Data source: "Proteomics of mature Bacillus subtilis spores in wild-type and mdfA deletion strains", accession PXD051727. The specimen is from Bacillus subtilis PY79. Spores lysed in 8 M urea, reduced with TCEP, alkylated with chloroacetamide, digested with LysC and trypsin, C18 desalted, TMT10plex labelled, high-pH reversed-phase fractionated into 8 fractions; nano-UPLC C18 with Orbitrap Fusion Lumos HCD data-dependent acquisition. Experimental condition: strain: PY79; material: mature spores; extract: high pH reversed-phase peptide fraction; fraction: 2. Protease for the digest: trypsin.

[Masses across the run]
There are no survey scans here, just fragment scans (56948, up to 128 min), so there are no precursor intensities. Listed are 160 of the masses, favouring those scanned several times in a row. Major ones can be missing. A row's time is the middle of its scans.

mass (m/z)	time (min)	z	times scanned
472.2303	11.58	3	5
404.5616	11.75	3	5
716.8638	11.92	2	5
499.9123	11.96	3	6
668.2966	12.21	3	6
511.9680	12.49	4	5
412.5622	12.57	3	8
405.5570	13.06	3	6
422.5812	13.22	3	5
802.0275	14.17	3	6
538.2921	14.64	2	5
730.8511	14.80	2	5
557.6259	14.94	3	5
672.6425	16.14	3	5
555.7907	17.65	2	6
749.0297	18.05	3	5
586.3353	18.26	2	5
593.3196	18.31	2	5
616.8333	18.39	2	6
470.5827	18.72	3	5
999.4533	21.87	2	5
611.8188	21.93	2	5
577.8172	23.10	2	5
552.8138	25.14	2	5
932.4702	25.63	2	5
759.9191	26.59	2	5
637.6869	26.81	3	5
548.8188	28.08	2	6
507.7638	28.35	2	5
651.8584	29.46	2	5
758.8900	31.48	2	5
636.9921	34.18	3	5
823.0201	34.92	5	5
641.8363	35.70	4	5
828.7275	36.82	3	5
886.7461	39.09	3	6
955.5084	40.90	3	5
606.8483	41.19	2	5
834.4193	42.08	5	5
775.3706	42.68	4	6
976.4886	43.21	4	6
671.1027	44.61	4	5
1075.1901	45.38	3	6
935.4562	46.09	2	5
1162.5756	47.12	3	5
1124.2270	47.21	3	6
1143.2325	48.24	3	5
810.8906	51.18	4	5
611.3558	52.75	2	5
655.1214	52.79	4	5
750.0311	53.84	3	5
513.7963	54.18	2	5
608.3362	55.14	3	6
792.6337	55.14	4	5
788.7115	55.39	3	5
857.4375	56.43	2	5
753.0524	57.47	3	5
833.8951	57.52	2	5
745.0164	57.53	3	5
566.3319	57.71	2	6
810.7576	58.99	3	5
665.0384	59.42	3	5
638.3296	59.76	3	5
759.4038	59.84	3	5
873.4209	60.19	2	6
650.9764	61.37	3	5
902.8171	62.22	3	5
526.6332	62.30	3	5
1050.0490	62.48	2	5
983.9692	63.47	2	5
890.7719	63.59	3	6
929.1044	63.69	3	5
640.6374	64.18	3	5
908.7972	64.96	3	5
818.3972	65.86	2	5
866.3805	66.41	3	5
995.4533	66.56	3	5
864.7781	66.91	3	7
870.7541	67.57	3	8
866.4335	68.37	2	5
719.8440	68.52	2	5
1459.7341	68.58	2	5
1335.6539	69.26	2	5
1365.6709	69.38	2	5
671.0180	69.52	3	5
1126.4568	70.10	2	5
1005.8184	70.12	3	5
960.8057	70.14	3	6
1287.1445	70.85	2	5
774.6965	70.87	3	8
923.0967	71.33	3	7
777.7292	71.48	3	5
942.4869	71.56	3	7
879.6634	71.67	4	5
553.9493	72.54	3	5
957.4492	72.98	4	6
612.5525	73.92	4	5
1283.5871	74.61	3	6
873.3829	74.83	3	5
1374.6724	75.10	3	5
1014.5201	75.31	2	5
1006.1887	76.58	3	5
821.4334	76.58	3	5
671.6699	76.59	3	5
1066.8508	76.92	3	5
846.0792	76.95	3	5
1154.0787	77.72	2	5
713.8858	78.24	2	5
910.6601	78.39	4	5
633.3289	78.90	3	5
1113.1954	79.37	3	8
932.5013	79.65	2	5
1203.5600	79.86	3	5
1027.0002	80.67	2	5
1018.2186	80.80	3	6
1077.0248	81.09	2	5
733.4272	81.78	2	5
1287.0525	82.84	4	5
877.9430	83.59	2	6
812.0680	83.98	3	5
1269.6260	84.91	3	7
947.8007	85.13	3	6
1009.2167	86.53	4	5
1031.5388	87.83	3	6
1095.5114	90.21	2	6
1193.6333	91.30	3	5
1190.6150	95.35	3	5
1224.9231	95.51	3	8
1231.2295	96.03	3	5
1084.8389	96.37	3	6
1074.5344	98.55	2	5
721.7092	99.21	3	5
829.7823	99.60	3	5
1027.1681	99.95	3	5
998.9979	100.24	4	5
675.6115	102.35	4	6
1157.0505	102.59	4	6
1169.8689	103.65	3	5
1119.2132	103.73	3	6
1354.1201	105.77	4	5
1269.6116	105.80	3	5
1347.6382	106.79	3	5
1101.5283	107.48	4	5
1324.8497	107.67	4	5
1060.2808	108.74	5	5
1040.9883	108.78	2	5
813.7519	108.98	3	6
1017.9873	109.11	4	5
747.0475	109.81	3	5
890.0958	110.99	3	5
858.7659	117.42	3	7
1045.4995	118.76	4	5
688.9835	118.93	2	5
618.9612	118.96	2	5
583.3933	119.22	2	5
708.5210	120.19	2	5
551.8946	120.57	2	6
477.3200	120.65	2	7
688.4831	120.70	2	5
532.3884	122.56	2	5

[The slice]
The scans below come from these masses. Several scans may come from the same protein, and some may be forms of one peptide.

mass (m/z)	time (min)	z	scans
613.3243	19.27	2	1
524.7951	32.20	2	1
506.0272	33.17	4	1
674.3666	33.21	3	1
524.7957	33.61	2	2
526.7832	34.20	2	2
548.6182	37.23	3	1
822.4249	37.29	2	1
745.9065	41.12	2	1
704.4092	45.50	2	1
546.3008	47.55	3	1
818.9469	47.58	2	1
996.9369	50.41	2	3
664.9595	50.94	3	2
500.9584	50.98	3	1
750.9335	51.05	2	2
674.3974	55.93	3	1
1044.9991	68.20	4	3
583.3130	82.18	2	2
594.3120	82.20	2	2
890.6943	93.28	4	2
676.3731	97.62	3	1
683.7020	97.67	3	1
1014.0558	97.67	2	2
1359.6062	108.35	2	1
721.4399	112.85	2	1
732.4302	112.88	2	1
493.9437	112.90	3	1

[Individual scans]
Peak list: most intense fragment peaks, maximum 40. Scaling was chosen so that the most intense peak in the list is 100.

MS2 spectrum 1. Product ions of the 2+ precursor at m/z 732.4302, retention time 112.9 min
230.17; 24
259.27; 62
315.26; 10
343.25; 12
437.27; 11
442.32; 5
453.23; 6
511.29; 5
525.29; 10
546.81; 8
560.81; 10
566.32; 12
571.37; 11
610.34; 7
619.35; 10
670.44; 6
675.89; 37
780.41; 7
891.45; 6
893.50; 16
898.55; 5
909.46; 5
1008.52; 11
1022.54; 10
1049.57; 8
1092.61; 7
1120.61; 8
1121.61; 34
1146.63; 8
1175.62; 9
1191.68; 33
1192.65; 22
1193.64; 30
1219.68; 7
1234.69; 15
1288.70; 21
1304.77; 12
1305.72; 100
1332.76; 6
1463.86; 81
Matched peaks:
y5 566.32
y8 +VVE 893.50
y9 +E 1022.54
y10 +V 1121.61
b1 +[TMT6plex]-L 343.25
b2 +V 442.32
b3 +E 571.37
b4 +V 670.44
b6 +VE 898.55
b7 +E[Cation:Na] 1049.57
b8 +A 1120.61
b9 +V 1219.68
b10 +I 1332.76
a1 315.26
a8 1092.61
a9 1191.68
a10 1304.77
precursor 1463.86
intact tag 230.17
Sequences that fit:
  [TMT6plex]-LVEVVEEAVII + a sodium ion in place of a proton (+21.982 Da) (site open) - probable

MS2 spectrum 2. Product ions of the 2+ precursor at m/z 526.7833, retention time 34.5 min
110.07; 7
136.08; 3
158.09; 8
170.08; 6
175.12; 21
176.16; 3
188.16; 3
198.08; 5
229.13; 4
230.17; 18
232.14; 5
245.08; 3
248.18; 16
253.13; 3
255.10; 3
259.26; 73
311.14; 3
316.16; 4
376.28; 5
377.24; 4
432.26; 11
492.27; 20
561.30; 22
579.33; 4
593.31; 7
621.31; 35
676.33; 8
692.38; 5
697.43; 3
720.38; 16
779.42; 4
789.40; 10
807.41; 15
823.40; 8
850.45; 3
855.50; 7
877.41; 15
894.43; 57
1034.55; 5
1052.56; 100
Matched peaks:
y1 +R 175.12
y4 +VSA 432.26
y5 +E 561.30
y6 +D 676.33
b1 +[TMT6plex]-F 377.24
b2 +D 492.27
b3 +E 621.31
b4 +V 720.38
b5 +S 807.41
y1-NH3 158.09
y2-NH3 229.13
y3-NH3 316.16
b5-H2O 789.40
a3 593.31
a4 692.38
a5 779.42
precursor 1052.56
intact tag 230.17
Sequences that fit:
  [TMT6plex]-FDEVSAR - secure

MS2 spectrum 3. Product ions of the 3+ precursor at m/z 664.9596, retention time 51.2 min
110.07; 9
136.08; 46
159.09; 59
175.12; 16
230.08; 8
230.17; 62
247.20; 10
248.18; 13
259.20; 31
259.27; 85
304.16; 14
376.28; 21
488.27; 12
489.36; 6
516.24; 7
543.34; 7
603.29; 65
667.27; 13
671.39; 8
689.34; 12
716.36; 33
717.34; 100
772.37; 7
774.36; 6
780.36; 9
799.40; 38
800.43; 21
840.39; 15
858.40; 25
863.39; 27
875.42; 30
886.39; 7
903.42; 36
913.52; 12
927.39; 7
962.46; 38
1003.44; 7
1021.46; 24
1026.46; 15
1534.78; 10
Matched peaks:
y1 +R 175.12
y2 +E 304.16
y5 +SM[Oxidation]E 667.27
y6 +L 780.36
y7 +M[Oxidation] 927.39
b3 +[TMT6plex]-SGN 488.27
b4 +D 603.29
b5 +N 717.34
b6 +W 903.42
y4-CH4SO 516.24
y6-CH4SO 716.36
y7-CH4SO 863.39
y8-CH4SO 1026.46
b6-NH3 886.39
a5 689.34
a6 875.42
immonium Y 136.08
immonium W 159.09
intact tag 230.17
Sequences that fit:
  [TMT6plex]-SGNDNWYM[Oxidation]LSM[Oxidation]EER - secure

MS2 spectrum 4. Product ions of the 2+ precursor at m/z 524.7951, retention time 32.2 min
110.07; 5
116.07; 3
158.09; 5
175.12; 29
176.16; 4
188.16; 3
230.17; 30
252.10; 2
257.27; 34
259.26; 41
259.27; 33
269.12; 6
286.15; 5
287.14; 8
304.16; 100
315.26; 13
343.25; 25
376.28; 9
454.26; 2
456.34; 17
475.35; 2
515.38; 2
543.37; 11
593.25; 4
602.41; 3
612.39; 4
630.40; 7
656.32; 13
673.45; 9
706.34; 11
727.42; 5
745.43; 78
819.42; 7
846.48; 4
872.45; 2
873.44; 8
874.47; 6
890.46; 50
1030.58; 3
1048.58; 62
Matched peaks:
y1 +R 175.12
y2 +E 304.16
y5 +SSD 593.25
y6 +L 706.34
b1 +[TMT6plex]-L 343.25
b2 +L 456.34
b3 +S 543.37
b4 +S 630.40
b5 +D 745.43
b6 +E 874.47
y1-NH3 158.09
y2-H2O 286.15
y2-NH3 287.14
b4-H2O 612.39
b5-H2O 727.42
a1 315.26
a3 515.38
a4 602.41
a6 846.48
precursor 1048.58
intact tag 230.17
Sequences that fit:
  [TMT6plex]-LLSSDER - secure

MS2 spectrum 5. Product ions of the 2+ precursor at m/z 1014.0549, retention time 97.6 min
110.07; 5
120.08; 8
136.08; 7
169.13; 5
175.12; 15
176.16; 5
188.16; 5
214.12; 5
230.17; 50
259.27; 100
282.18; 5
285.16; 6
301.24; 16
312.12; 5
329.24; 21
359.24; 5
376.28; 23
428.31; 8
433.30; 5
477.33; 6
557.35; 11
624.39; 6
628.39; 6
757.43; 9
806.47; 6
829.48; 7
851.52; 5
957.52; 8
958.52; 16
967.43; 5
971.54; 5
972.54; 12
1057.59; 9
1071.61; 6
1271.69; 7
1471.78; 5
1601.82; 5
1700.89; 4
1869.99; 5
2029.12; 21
Matched peaks:
y1 +R 175.12
y3 +AL 359.24
y9 971.54
b1 +[TMT6plex]-V 329.24
b2 +V 428.31
b3 +E 557.35
b4 +A 628.39
b5 +E 757.43
b7 +AE 957.52
a1 301.24
internal PLA 282.18
intact tag 230.17
Sequences that fit:
  [TMT6plex]-VVEAEAEVPLAMAEALR - secure

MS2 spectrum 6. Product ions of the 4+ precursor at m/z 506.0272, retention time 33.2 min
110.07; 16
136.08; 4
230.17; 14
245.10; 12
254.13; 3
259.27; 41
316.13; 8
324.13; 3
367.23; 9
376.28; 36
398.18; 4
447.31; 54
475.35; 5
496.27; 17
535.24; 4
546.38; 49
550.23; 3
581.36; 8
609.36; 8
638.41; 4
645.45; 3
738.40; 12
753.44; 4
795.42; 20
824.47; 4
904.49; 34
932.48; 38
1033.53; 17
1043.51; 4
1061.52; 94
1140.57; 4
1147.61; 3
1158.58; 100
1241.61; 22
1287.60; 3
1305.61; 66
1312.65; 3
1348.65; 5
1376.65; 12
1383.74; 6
Matched peaks:
y1 +K[TMT6plex] 376.28
y2 +A 447.31
y3 +V 546.38
y4 +V 645.45
b1 +[TMT6plex]-H 367.23
b2 +E 496.27
b3 +I 609.36
b4 +E 738.40
b5 +G 795.42
b6 +H 932.48
b7 +E 1061.52
b8 +P 1158.58
b9 +M[Oxidation] 1305.61
b10 +A 1376.65
b7-H2O 1043.51
b8-H2O 1140.57
b9-CH4SO 1241.61
b9-H2O 1287.60
b10-CH4SO 1312.65
a3 581.36
a6 904.49
a7 1033.53
a10 1348.65
internal PM[Oxidation] 245.10
internal PM[Oxidation]A 316.13
internal EGH 324.13
immonium H 110.07
intact tag 230.17
Sequences that fit:
  [TMT6plex]-HEIEGHEPM[Oxidation]AVVAK[TMT6plex] - secure

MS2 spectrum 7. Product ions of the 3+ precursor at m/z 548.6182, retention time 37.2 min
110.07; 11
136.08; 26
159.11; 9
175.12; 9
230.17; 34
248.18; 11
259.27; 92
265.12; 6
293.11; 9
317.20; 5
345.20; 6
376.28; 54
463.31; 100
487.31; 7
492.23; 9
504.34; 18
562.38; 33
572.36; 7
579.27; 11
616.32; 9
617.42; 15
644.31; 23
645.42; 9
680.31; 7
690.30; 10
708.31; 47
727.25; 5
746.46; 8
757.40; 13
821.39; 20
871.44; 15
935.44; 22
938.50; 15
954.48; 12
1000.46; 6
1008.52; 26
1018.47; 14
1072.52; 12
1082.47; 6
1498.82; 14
Matched peaks:
y1 +K[TMT6plex] 376.28
y2 +S 463.31
y3 +V 562.38
b1 +[TMT6plex]-D 345.20
b2 +M[Oxidation] 492.23
b3 +S 579.27
b4 +E 708.31
b5 +L 821.39
b6 +N 935.44
b7 +M[Oxidation] 1082.47
y4-CH4SO 645.42
b4-CH4SO 644.31
b4-H2O 690.30
b5-CH4SO 757.40
b6-CH4SO 871.44
b7-CH4SO 1018.47
a1 317.20
a4 680.31
intact tag 230.17
Sequences that fit:
  [TMT6plex]-DM[Oxidation]SELNM[Oxidation]VSK[TMT6plex] - secure

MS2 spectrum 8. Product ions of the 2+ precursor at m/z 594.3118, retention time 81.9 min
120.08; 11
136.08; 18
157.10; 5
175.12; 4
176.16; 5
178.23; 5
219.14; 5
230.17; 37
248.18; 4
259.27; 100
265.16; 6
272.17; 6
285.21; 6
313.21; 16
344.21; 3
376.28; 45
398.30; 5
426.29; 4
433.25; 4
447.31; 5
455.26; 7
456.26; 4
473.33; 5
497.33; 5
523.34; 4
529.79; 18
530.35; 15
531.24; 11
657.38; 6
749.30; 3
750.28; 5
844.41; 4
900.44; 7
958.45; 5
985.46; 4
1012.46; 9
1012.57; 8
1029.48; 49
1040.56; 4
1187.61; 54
Matched peaks: none
Sequences that fit: unknown

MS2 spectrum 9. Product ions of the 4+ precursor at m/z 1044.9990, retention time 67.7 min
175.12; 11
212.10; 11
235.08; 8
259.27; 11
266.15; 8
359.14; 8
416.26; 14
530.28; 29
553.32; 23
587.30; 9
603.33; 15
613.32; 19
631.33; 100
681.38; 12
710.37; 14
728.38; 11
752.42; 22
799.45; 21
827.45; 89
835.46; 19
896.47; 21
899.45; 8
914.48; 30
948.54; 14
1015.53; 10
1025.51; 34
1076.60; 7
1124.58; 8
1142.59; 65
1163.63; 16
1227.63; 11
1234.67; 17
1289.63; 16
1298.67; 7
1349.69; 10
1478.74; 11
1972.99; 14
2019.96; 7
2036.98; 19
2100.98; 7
Matched peaks: none
Sequences that fit: no peptide assigned

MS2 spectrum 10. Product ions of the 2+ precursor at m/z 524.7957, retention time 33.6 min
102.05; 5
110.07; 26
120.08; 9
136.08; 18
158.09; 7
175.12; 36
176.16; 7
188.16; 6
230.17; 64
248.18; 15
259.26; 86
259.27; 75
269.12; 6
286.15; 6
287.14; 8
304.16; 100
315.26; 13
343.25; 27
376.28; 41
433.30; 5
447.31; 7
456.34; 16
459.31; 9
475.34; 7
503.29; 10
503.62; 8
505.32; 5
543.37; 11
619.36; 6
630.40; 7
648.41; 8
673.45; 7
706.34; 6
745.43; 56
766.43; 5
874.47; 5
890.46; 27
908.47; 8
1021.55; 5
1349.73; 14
The same precursor as scan 4. Recurring here: that scan's b2, b3, b4, b5, b6, y1, y2 and y6.
Matched peaks:
y1 +R 175.12
y2 +E 304.16
y6 706.34
b1 +[TMT6plex]-L 343.25
b2 +L 456.34
b3 +S 543.37
b4 +S 630.40
b5 +D 745.43
b6 +E 874.47
y1-NH3 158.09
y2-H2O 286.15
y2-NH3 287.14
a1 315.26
immonium E 102.05
intact tag 230.17
Sequences that fit:
  [TMT6plex]-LLSSDER - secure

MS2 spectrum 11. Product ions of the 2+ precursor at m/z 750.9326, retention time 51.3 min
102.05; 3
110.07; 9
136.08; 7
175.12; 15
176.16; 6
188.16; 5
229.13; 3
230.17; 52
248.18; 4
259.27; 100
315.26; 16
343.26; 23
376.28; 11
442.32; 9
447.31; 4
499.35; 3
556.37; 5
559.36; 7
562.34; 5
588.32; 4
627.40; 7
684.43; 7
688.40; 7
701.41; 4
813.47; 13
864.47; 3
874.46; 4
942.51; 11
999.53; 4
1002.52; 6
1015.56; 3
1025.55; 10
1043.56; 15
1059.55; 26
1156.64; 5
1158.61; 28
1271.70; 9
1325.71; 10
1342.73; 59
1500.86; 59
Matched peaks:
y1 +R 175.12
y5 559.36
y6 +E 688.40
y8 +GE 874.46
y10 +GA 1002.52
y11 +G 1059.55
y12 +V 1158.61
b1 +[TMT6plex]-L 343.26
b2 +V 442.32
b3 +G 499.35
b4 +G 556.37
b5 +A 627.40
b6 +G 684.43
b7 +E 813.47
b8 +E 942.51
b9 +T 1043.56
b10 +I 1156.64
y2-NH3 229.13
b9-H2O 1025.55
a1 315.26
a9 1015.56
precursor 1500.86
immonium E 102.05
intact tag 230.17
Sequences that fit:
  [TMT6plex]-LVGGAGEETIVAR - secure

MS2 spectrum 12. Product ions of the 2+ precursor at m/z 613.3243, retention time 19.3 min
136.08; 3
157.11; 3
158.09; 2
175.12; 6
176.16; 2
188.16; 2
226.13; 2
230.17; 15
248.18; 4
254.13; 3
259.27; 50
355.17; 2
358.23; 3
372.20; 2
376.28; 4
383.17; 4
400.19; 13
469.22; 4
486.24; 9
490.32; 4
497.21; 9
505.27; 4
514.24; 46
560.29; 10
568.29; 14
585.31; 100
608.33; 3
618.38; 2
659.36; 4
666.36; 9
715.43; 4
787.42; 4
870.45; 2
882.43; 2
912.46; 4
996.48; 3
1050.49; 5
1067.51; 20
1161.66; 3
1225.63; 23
Matched peaks:
y1 +R 175.12
y5 666.36
y7 +TD 882.43
b3 +[TMT6plex]-NTD 560.29
b4 +V 659.36
b5 +Q 787.42
y1-H2O 157.11
y1-NH3 158.09
b6-H2O 870.45
immonium Y 136.08
intact tag 230.17
Sequences that fit:
  [TMT6plex]-NTDVQTYR - probable

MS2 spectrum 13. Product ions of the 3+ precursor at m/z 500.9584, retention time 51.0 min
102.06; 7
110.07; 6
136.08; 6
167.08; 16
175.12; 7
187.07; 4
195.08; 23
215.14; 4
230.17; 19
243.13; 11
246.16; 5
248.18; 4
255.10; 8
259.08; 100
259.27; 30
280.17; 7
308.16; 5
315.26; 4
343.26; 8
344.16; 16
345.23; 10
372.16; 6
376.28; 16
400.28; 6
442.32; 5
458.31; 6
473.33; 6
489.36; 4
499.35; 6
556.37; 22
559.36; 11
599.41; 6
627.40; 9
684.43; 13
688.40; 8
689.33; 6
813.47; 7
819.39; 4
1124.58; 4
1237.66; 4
Same neutral mass as scan 11, in a different charge state and at about the same time. The peaks in common include that scan's b3, b4, b5, b6, b7, y1, y5 and y6.
Matched peaks:
y1 +R 175.12
y2 +A 246.16
y3 +V 345.23
y4 +I 458.31
y5 +T 559.36
y6 +E 688.40
b1 +[TMT6plex]-L 343.26
b2 +V 442.32
b3 +G 499.35
b4 +G 556.37
b5 +A 627.40
b6 +G 684.43
b7 +E 813.47
a1 315.26
a5 599.41
immonium E 102.06
intact tag 230.17
Sequences that fit:
  [TMT6plex]-LVGGAGEETIVAR - secure

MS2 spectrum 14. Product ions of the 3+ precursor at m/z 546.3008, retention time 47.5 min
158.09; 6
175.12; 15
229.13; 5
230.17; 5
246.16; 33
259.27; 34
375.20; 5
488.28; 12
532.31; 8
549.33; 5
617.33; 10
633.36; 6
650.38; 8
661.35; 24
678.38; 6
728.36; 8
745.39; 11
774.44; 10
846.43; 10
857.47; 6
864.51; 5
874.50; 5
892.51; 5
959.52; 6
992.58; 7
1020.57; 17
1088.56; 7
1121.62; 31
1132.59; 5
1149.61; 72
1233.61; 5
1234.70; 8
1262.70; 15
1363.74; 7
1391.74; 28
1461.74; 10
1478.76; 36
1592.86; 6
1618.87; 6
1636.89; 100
Matched peaks:
y1 +R 175.12
y2 +A 246.16
y3 +E 375.20
y4 +I 488.28
y5 +E 617.33
y6 +Q 745.39
y7 +T 846.43
y8 +L 959.52
y9 +E 1088.56
b2 +[TMT6plex]-YR 549.33
b3 +E 678.38
b5 +LT 892.51
b6 +Q 1020.57
b7 +E 1149.61
b8 +I 1262.70
b9 +E 1391.74
y1-NH3 158.09
y2-NH3 229.13
y6-NH3 728.36
b2-NH3 532.31
b3-NH3 661.35
b4-NH3 774.44
b5-H2O 874.50
b7-NH3 1132.59
a3 650.38
a5 864.51
a7 1121.62
a8 1234.70
a9 1363.74
precursor 1636.89
intact tag 230.17
Sequences that fit:
  [TMT6plex]-YRELTQEIEAR - secure

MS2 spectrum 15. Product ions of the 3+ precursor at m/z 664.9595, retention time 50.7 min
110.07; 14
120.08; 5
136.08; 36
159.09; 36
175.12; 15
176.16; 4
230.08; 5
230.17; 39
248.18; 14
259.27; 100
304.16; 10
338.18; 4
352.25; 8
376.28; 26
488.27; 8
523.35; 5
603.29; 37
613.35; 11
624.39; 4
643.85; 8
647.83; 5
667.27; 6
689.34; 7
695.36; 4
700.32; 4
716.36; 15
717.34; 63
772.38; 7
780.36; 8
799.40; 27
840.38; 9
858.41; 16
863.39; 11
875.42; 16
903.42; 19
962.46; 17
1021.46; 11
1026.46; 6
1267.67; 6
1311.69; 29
Same precursor as scan 3 and at about the same time. The peaks in common include scan 3's b3, b4, b5, b6, y1, y2, y5 and y6.
Matched peaks:
y1 +R 175.12
y2 +E 304.16
y5 +SM[Oxidation]E 667.27
y6 +L 780.36
b3 +[TMT6plex]-SGN 488.27
b4 +D 603.29
b5 +N 717.34
b6 +W 903.42
y6-CH4SO 716.36
y7-CH4SO 863.39
y8-CH4SO 1026.46
a5 689.34
a6 875.42
immonium Y 136.08
immonium W 159.09
intact tag 230.17
Sequences that fit:
  [TMT6plex]-SGNDNWYM[Oxidation]LSM[Oxidation]EER - secure

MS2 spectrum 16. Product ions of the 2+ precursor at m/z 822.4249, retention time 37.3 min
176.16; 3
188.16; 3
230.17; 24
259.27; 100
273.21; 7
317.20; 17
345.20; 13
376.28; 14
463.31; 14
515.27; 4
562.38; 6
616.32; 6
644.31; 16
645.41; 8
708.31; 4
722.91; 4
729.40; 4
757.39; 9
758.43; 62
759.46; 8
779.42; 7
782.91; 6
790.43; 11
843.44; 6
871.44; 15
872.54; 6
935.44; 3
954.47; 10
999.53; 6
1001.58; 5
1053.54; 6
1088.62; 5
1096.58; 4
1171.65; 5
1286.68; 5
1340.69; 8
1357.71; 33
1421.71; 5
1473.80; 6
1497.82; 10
Same neutral mass as scan 7, at another charge and at about the same time. Recurring here: scan 7's b1, b4, b6, y1, y2 and y3.
Matched peaks:
y1 +K[TMT6plex] 376.28
y2 +S 463.31
y3 +V 562.38
b1 +[TMT6plex]-D 345.20
b4 +M[Oxidation]SE 708.31
b6 +LN 935.44
y4-CH4SO 645.41
y5-CH4SO 759.46
y6-CH4SO 872.54
y7-CH4SO 1001.58
y8-CH4SO 1088.62
b3-CH4SO 515.27
b4-CH4SO 644.31
b5-CH4SO 757.39
b6-CH4SO 871.44
a1 317.20
precursor-CH4SO++ 790.43
intact tag 230.17
Sequences that fit:
  [TMT6plex]-DM[Oxidation]SELNM[Oxidation]VSK[TMT6plex] - probable

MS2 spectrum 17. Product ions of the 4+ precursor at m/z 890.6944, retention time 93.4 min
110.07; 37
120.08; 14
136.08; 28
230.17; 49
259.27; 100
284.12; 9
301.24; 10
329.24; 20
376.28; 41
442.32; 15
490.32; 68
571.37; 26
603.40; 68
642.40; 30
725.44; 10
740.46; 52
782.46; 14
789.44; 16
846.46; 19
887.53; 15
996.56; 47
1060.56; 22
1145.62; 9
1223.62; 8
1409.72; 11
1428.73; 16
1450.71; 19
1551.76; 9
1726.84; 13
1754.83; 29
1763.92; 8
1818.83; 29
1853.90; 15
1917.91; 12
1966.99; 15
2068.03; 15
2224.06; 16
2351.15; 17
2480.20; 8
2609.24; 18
Matched peaks: none
Sequences that fit: unassigned

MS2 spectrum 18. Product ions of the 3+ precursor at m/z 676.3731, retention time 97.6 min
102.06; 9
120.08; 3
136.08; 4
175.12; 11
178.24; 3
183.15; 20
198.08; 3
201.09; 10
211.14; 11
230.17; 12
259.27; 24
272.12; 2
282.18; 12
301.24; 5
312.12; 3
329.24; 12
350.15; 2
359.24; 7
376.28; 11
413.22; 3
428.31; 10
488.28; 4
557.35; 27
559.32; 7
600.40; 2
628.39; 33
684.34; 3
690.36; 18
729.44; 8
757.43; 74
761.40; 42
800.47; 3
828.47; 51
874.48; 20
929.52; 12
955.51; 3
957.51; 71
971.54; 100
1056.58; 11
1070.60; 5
Same neutral mass as scan 5, at another charge and at about the same time. Recurring here: that scan's b2, b3, b4, b5, b7, y1, y3 and y9.
Matched peaks:
y1 +R 175.12
y3 +AL 359.24
y4 +E 488.28
y5 +A 559.32
y6 +M 690.36
y7 +A 761.40
y8 +L 874.48
y9 +P 971.54
y10 +V 1070.60
b1 +[TMT6plex]-V 329.24
b2 +V 428.31
b3 +E 557.35
b4 +A 628.39
b5 +E 757.43
b6 +A 828.47
b7 +E 957.51
b8 +V 1056.58
a1 301.24
a4 600.40
a5 729.44
a6 800.47
a7 929.52
internal PL-CO 183.15
internal EA 201.09
internal PL 211.14
internal AEA 272.12
internal PLA 282.18
internal PLAM 413.22
immonium E 102.06
intact tag 230.17
Sequences that fit:
  [TMT6plex]-VVEAEAEVPLAMAEALR - secure

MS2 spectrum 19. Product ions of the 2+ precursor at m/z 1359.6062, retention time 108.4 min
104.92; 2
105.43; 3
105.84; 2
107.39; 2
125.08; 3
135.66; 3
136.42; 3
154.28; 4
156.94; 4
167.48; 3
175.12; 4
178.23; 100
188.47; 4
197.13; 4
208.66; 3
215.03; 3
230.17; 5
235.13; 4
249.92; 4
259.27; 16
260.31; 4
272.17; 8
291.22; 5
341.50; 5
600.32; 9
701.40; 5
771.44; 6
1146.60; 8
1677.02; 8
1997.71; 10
Matched peaks: none
Sequences that fit: no confident match

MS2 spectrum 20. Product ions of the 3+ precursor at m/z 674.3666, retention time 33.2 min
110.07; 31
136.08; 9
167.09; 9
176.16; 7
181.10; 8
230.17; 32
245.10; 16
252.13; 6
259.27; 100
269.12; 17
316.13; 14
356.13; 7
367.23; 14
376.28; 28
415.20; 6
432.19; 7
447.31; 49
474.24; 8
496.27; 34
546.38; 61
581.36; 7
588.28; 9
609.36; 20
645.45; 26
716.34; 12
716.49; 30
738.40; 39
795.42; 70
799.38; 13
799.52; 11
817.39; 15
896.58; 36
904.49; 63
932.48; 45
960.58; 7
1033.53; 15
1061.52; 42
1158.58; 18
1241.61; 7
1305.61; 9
Same neutral mass as scan 6, in a different charge state and at about the same time. Recurring here: scan 6's b6, b7, b8, b9, y1, y2, y3 and y4.
Matched peaks:
y1 +K[TMT6plex] 376.28
y2 +A 447.31
y3 +V 546.38
y4 +V 645.45
y5 +A 716.49
y7 +PM[Oxidation] 960.58
b1 +[TMT6plex]-H 367.23
b2 +E 496.27
b3 +I 609.36
b4 +E 738.40
b5 +G 795.42
b6 +H 932.48
b7 +E 1061.52
b8 +P 1158.58
b9 +M[Oxidation] 1305.61
y6-CH4SO 799.52
y7-CH4SO 896.58
b9-CH4SO 1241.61
a3 581.36
a6 904.49
a7 1033.53
internal PM[Oxidation] 245.10
internal PM[Oxidation]A 316.13
internal PM[Oxidation]AV 415.20
immonium H 110.07
intact tag 230.17
Sequences that fit:
  [TMT6plex]-HEIEGHEPM[Oxidation]AVVAK[TMT6plex] - secure

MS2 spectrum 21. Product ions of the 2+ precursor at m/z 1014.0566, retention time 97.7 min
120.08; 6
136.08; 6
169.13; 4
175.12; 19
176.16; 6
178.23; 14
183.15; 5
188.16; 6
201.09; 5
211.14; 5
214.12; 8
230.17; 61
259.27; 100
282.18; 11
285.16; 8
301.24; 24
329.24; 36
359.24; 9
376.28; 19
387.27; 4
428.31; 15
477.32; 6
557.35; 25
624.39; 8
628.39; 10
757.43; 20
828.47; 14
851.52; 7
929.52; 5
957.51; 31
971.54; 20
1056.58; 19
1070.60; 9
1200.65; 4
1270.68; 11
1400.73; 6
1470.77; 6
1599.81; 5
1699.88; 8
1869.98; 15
Same neutral mass as scan 18, in a different charge state and at about the same time. Shared peaks include that scan's b5, b6, b7, b8, y1, y3, y9 and y10.
Matched peaks:
y1 +R 175.12
y3 +AL 359.24
y9 971.54
y10 +V 1070.60
y12 +AE 1270.68
y14 +AE 1470.77
y15 +E 1599.81
b1 +[TMT6plex]-V 329.24
b2 +V 428.31
b3 +E 557.35
b4 +A 628.39
b5 +E 757.43
b6 +A 828.47
b7 +E 957.51
b8 +V 1056.58
a1 301.24
a7 929.52
internal PL-CO 183.15
internal EA 201.09
internal PL 211.14
internal PLA 282.18
intact tag 230.17
Sequences that fit:
  [TMT6plex]-VVEAEAEVPLAMAEALR - secure

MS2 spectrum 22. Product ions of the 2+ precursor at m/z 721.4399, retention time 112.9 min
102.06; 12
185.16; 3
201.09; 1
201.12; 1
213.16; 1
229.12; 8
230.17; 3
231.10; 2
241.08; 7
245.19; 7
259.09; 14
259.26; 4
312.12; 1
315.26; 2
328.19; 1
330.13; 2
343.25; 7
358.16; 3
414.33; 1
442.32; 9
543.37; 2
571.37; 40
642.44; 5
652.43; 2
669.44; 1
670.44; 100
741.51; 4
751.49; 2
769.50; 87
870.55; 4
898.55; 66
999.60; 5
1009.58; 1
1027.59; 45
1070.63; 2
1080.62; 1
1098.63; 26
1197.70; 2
Compared with scan 1, the neutral mass is about 21.98 Da lighter. Shared peaks include scan 1's b1, b2, b3, b4 and b6. Shifted by that mass: scan 1's b7 to 1027.59, b8 to 1098.63, b9 to 1197.70.
Matched peaks:
y2 +II 245.19
b1 +[TMT6plex]-L 343.25
b2 +V 442.32
b3 +E 571.37
b4 +V 670.44
b5 +V 769.50
b6 +E 898.55
b7 +E 1027.59
b8 +A 1098.63
b9 +V 1197.70
b4-H2O 652.43
b5-H2O 751.49
b7-H2O 1009.58
b8-H2O 1080.62
a1 315.26
a2 414.33
a3 543.37
a4 642.44
a5 741.51
a6 870.55
a7 999.60
a8 1070.63
internal VI-CO 185.16
internal EA 201.09
internal VE-CO 201.12
internal VI 213.16
internal VE 229.12
internal EE-CO 231.10
internal EE-H2O 241.08
internal EE 259.09
internal EEA-H2O 312.12
internal VEV 328.19
internal EEA 330.13
internal VEE 358.16
immonium E 102.06
intact tag 230.17
Sequences that fit:
  [TMT6plex]-LVEVVEEAVII - secure

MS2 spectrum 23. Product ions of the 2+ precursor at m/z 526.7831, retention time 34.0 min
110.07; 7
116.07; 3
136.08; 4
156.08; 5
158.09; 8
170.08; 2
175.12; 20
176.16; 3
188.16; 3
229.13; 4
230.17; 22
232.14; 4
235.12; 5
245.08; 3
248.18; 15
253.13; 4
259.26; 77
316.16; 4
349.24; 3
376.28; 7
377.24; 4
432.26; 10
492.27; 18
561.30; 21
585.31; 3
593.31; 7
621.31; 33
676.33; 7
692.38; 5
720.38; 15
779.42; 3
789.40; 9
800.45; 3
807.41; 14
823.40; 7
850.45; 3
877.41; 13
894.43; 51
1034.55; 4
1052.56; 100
The same precursor as scan 2. Shared peaks include that scan's b2, b3, b4, b5, y1, y4, y5 and y6.
Matched peaks:
y1 +R 175.12
y4 +VSA 432.26
y5 +E 561.30
y6 +D 676.33
b1 +[TMT6plex]-F 377.24
b2 +D 492.27
b3 +E 621.31
b4 +V 720.38
b5 +S 807.41
y1-NH3 158.09
y2-NH3 229.13
y3-NH3 316.16
b5-H2O 789.40
a1 349.24
a3 593.31
a4 692.38
a5 779.42
precursor 1052.56
intact tag 230.17
Sequences that fit:
  [TMT6plex]-FDEVSAR - secure

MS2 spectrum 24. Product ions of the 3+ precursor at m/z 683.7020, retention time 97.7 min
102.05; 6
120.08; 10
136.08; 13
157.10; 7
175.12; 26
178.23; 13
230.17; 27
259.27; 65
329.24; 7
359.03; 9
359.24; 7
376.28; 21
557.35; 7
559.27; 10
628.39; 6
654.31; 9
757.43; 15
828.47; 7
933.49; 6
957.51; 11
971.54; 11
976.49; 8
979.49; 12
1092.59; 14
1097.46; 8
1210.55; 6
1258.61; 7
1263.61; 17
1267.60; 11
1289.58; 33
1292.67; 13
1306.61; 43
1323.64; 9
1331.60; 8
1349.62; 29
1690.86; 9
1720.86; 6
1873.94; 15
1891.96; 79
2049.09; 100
Compared with scan 21, the neutral mass is about 21.99 Da heavier. The peaks in common include that scan's b1, b3, b4, b5, b6, y1, y3 and y9. Moved by the same mass: that scan's b7 to 979.49, y12 to 1292.67.
Matched peaks:
y1 +R 175.12
y3 +AL 359.24
y9 971.54
y12 +AE[Cation:Na]V 1292.67
y16 1720.86
b1 +[TMT6plex]-V 329.24
b3 +VE 557.35
b4 +A 628.39
b5 +E 757.43
b6 +A 828.47
b7 +E[Cation:Na] 979.49
b14 1690.86
precursor 2049.09
immonium E 102.05
intact tag 230.17
Sequences that fit:
  [TMT6plex]-VVEAEAEVPLAMAEALR plus a sodium ion in place of a proton (+21.982 Da), site not determined - probable

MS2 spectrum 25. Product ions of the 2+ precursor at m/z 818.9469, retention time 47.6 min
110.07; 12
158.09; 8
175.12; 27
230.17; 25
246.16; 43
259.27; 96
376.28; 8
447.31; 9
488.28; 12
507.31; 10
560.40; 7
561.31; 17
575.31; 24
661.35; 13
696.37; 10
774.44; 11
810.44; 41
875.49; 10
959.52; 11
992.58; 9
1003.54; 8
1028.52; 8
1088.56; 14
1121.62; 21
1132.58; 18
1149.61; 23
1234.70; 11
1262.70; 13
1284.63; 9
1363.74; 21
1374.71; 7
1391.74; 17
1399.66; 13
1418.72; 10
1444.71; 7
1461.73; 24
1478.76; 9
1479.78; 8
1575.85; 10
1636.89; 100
The same neutral mass as scan 14, in a different charge state and at about the same time. The peaks in common include scan 14's b7, b8, b9, y1, y2, y4, y8 and y9.
Matched peaks:
y1 +R 175.12
y2 +A 246.16
y4 +IE 488.28
y8 959.52
y9 +E 1088.56
b7 1149.61
b7++ 575.31
b8 +I 1262.70
b9 +E 1391.74
b9++ 696.37
y1-NH3 158.09
b3-NH3 661.35
b4-NH3 774.44
b5-NH3 875.49
b6-NH3 1003.54
b7-NH3 1132.58
b9-NH3 1374.71
a7 1121.62
a8 1234.70
a9 1363.74
precursor-NH3++ 810.44
precursor 1636.89
intact tag 230.17
Sequences that fit:
  [TMT6plex]-YRELTQEIEAR - secure

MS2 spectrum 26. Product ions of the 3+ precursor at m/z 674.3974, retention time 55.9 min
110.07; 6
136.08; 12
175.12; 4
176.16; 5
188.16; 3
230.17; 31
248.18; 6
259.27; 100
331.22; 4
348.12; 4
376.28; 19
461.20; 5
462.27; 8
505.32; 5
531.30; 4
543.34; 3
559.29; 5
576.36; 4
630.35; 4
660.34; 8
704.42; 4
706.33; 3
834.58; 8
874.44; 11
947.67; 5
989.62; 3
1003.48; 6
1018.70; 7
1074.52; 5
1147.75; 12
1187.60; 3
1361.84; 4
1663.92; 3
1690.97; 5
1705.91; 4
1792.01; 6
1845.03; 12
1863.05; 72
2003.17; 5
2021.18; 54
Matched peaks:
y1 +K[TMT6plex] 376.28
y3 +TK[TMT6plex] 834.58
y4 +L 947.67
y5 +A 1018.70
y6 +E 1147.75
y8 +VD 1361.84
y11 +AEE 1690.97
b1 +[TMT6plex]-T 331.22
b3 +AE 531.30
b4 +E 660.34
b6 +VD 874.44
b7 +E 1003.48
b8 +A 1074.52
b9 +L 1187.60
precursor 2021.18
intact tag 230.17
Sequences that fit:
  [TMT6plex]-TAEEVDEALTK[TMT6plex]K[TMT6plex] - secure

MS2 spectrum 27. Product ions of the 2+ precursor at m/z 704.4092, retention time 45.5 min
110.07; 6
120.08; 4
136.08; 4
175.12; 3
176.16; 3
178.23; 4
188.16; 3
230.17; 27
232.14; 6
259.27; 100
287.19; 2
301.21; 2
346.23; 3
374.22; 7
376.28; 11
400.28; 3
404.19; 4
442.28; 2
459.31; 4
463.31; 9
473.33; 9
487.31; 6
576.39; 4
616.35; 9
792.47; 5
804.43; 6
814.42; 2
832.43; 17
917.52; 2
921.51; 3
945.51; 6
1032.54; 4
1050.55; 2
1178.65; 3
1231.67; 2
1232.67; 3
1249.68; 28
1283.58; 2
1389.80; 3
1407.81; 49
Matched peaks:
y1 +K[TMT6plex] 376.28
y2 +S 463.31
y3 +I 576.39
y5 +SE 792.47
y6 +E 921.51
b1 +[TMT6plex]-G 287.19
b2 +S 374.22
b3 +I 487.31
b4 +E 616.35
b6 +SE 832.43
b7 +I 945.51
b8 +S 1032.54
b6-H2O 814.42
a2 346.23
a3 459.31
a6 804.43
a7 917.52
precursor 1407.81
intact tag 230.17
Sequences that fit:
  [TMT6plex]-GSIESEISK[TMT6plex] - secure

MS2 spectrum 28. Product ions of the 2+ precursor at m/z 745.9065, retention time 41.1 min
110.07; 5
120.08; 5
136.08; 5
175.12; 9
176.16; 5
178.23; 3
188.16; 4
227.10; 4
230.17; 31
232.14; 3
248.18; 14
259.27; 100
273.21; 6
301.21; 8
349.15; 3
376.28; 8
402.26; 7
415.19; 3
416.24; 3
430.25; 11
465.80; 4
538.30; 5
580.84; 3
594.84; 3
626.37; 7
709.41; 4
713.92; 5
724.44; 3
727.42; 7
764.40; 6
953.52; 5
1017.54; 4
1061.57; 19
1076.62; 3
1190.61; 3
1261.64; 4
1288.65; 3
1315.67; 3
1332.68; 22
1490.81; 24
Matched peaks:
y1 +R 175.12
y4 +YTV 538.30
y6 +PE 764.40
y9 +PVT 1061.57
y10 +E 1190.61
b1 +[TMT6plex]-A 301.21
b2 +E 430.25
b4 +PV 626.37
b5 +T 727.42
b7 +PE 953.52
b5-H2O 709.41
a1 273.21
a2 402.26
precursor 1490.81
immonium Y 136.08
intact tag 230.17
Sequences that fit:
  [TMT6plex]-AEPVTPEYTVR - secure

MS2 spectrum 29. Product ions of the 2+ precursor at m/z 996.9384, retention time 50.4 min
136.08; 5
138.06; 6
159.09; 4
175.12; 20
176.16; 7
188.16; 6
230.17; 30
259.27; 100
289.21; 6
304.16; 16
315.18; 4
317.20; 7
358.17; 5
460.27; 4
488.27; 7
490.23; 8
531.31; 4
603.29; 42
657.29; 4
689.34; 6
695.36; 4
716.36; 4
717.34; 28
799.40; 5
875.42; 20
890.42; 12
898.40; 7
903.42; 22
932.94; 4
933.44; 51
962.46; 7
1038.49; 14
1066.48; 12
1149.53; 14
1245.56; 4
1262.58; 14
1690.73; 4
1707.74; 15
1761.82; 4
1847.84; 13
Same neutral mass as scan 3, at another charge. Recurring here: that scan's b3, b4, b5, b6, y1 and y2.
Matched peaks:
y1 +R 175.12
y2 +E 304.16
b1 +[TMT6plex]-S 317.20
b3 +GN 488.27
b4 +D 603.29
b5 +N 717.34
b6 +W 903.42
b7 +Y 1066.48
y6-CH4SO 716.36
a1 289.21
a3 460.27
a5 689.34
a6 875.42
a7 1038.49
immonium Y 136.08
immonium W 159.09
intact tag 230.17
Sequences that fit:
  [TMT6plex]-SGNDNWYM[Oxidation]LSM[Oxidation]EER - secure

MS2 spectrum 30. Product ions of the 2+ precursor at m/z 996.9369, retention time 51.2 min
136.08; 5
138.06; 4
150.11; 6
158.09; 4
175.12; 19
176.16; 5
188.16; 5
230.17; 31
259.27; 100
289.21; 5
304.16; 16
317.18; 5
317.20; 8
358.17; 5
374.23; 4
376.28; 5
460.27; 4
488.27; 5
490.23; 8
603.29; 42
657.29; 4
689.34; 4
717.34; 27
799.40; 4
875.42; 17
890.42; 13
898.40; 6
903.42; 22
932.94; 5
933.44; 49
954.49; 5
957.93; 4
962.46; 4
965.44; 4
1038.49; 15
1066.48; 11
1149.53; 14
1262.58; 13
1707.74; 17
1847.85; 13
The same neutral mass as scan 3, at another charge and at about the same time. Shared peaks include that scan's b3, b4, b5, b6, y1 and y2.
Matched peaks:
y1 +R 175.12
y2 +E 304.16
b1 +[TMT6plex]-S 317.20
b2 +G 374.23
b3 +N 488.27
b4 +D 603.29
b5 +N 717.34
b6 +W 903.42
b7 +Y 1066.48
y1-NH3 158.09
a1 289.21
a3 460.27
a5 689.34
a6 875.42
a7 1038.49
immonium Y 136.08
intact tag 230.17
Sequences that fit:
  [TMT6plex]-SGNDNWYM[Oxidation]LSM[Oxidation]EER - secure

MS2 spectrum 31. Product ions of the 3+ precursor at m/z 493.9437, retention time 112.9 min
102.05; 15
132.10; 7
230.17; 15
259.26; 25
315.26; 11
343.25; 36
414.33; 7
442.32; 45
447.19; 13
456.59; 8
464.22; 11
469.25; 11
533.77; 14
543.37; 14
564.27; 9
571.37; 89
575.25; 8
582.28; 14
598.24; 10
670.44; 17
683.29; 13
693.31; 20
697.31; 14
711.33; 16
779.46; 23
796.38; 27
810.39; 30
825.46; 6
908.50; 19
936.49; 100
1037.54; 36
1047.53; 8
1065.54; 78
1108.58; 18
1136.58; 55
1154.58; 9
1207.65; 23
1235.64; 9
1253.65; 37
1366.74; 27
Relative to scan 22, this peptide measures about 37.94 Da heavier. The peaks in common include that scan's b1, b2, b3 and b4. Shifted by that mass: that scan's b6 to 936.49, b7 to 1065.54, b8 to 1136.58, b9 to 1235.64.
Matched peaks:
y1 +I 132.10
y6 711.33
y7 +V 810.39
b1 +[TMT6plex]-L 343.25
b2 +V 442.32
b3 +E 571.37
b4 +V 670.44
b6 +VE[Cation:Ca] 936.49
b7 +E 1065.54
b8 +A 1136.58
b9 +V 1235.64
y6-H2O 693.31
b7-H2O 1047.53
a1 315.26
a2 414.33
a3 543.37
a6 908.50
a7 1037.54
a8 1108.58
a9 1207.65
immonium E 102.05
intact tag 230.17
Sequences that fit:
  [TMT6plex]-LVEVVEEAVII + a calcium ion in place of two protons (+37.947 Da) (site open) - probable

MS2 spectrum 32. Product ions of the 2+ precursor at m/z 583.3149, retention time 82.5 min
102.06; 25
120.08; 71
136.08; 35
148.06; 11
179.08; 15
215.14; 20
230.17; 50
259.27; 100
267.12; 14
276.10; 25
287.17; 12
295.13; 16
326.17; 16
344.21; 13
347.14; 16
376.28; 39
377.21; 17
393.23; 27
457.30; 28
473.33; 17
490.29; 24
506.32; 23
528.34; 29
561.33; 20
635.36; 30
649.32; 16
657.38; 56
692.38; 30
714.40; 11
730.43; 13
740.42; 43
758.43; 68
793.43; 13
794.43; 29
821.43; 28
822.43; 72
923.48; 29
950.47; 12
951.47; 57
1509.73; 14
Matched peaks:
y1 +E 148.06
y2 +F 295.13
y7 822.43
b1 +[TMT6plex]-N 344.21
b2 +I 457.30
b3 +A 528.34
b4 +E 657.38
b5 +T 758.43
b5-H2O 740.42
a5 730.43
immonium E 102.06
immonium F 120.08
intact tag 230.17
Sequences that fit:
  [TMT6plex]-NIAETLFE - probable

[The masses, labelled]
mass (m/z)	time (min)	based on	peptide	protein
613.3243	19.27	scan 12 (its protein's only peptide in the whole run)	[TMT6plex]-NTDVQTYR	mrnC (rests on one peptide)
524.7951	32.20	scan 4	[TMT6plex]-LLSSDER	chdC
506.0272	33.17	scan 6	[TMT6plex]-HEIEGHEPM[Oxidation]AVVAK[TMT6plex]	brxB
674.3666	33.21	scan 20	[TMT6plex]-HEIEGHEPM[Oxidation]AVVAK[TMT6plex]	brxB
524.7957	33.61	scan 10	[TMT6plex]-LLSSDER	chdC
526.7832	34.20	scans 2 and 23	[TMT6plex]-FDEVSAR	chdC
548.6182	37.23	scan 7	[TMT6plex]-DM[Oxidation]SELNM[Oxidation]VSK[TMT6plex]	yfhS
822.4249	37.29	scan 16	[TMT6plex]-DM[Oxidation]SELNM[Oxidation]VSK[TMT6plex]	yfhS
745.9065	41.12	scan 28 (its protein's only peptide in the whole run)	[TMT6plex]-AEPVTPEYTVR	vmlR (rests on one peptide)
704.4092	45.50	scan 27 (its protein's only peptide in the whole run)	[TMT6plex]-GSIESEISK[TMT6plex]	ybcI (rests on one peptide)
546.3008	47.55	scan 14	[TMT6plex]-YRELTQEIEAR	yfhS
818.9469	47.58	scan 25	[TMT6plex]-YRELTQEIEAR	yfhS
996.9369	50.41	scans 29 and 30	[TMT6plex]-SGNDNWYM[Oxidation]LSM[Oxidation]EER	chdC
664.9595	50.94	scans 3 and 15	[TMT6plex]-SGNDNWYM[Oxidation]LSM[Oxidation]EER	chdC
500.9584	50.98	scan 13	[TMT6plex]-LVGGAGEETIVAR	floA
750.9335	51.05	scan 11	[TMT6plex]-LVGGAGEETIVAR	floA
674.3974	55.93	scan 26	[TMT6plex]-TAEEVDEALTK[TMT6plex]K[TMT6plex]	brxB
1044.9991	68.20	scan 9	unassigned	-
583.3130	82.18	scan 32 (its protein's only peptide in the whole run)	[TMT6plex]-NIAETLFE	yojN (rests on one peptide)
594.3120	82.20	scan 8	unassigned	-
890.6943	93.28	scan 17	unassigned	-
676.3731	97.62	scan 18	[TMT6plex]-VVEAEAEVPLAMAEALR	floA
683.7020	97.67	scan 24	[TMT6plex]-VVEAEAEVPLAMAEALR plus a sodium ion in place of a proton (+21.982 Da), site not determined	floA
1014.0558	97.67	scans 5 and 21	[TMT6plex]-VVEAEAEVPLAMAEALR	floA
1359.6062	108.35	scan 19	unassigned	-
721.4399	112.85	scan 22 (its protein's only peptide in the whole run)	[TMT6plex]-LVEVVEEAVII	rpsQ (rests on one peptide)
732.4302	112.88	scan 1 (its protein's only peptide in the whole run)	[TMT6plex]-LVEVVEEAVII, carrying a sodium ion in place of a proton (+21.982 Da) at an undetermined site	rpsQ (rests on one peptide)
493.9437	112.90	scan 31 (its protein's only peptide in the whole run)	[TMT6plex]-LVEVVEEAVII and a calcium ion in place of two protons (+37.947 Da), position not fixed by the fragments	rpsQ (rests on one peptide)

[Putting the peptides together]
- Scans 2, 3, 4, 10, 15, 23, 29 and 30: 3 peptides of Coproheme decarboxylase (chdC, P39645). These scans cover residues 33-39, 157-170 and 224-230 of its 254 residues.
- Scans 5, 11, 13, 18, 21 and 24: 2 peptides of Flotillin-like protein FloA (floA, P54466). These scans cover residues 163-175 and 276-292 of its 331 residues.
- Scans 6, 20 and 26: 2 peptides of Bacilliredoxin BrxB (brxB, P54534). These scans cover residues 30-41 and 120-133 of its 145 residues.
- Scans 7, 14, 16 and 25: 2 peptides of Uncharacterized protein YfhS (yfhS, O31585). These scans cover residues 6-15 and 45-55 of its 74 residues.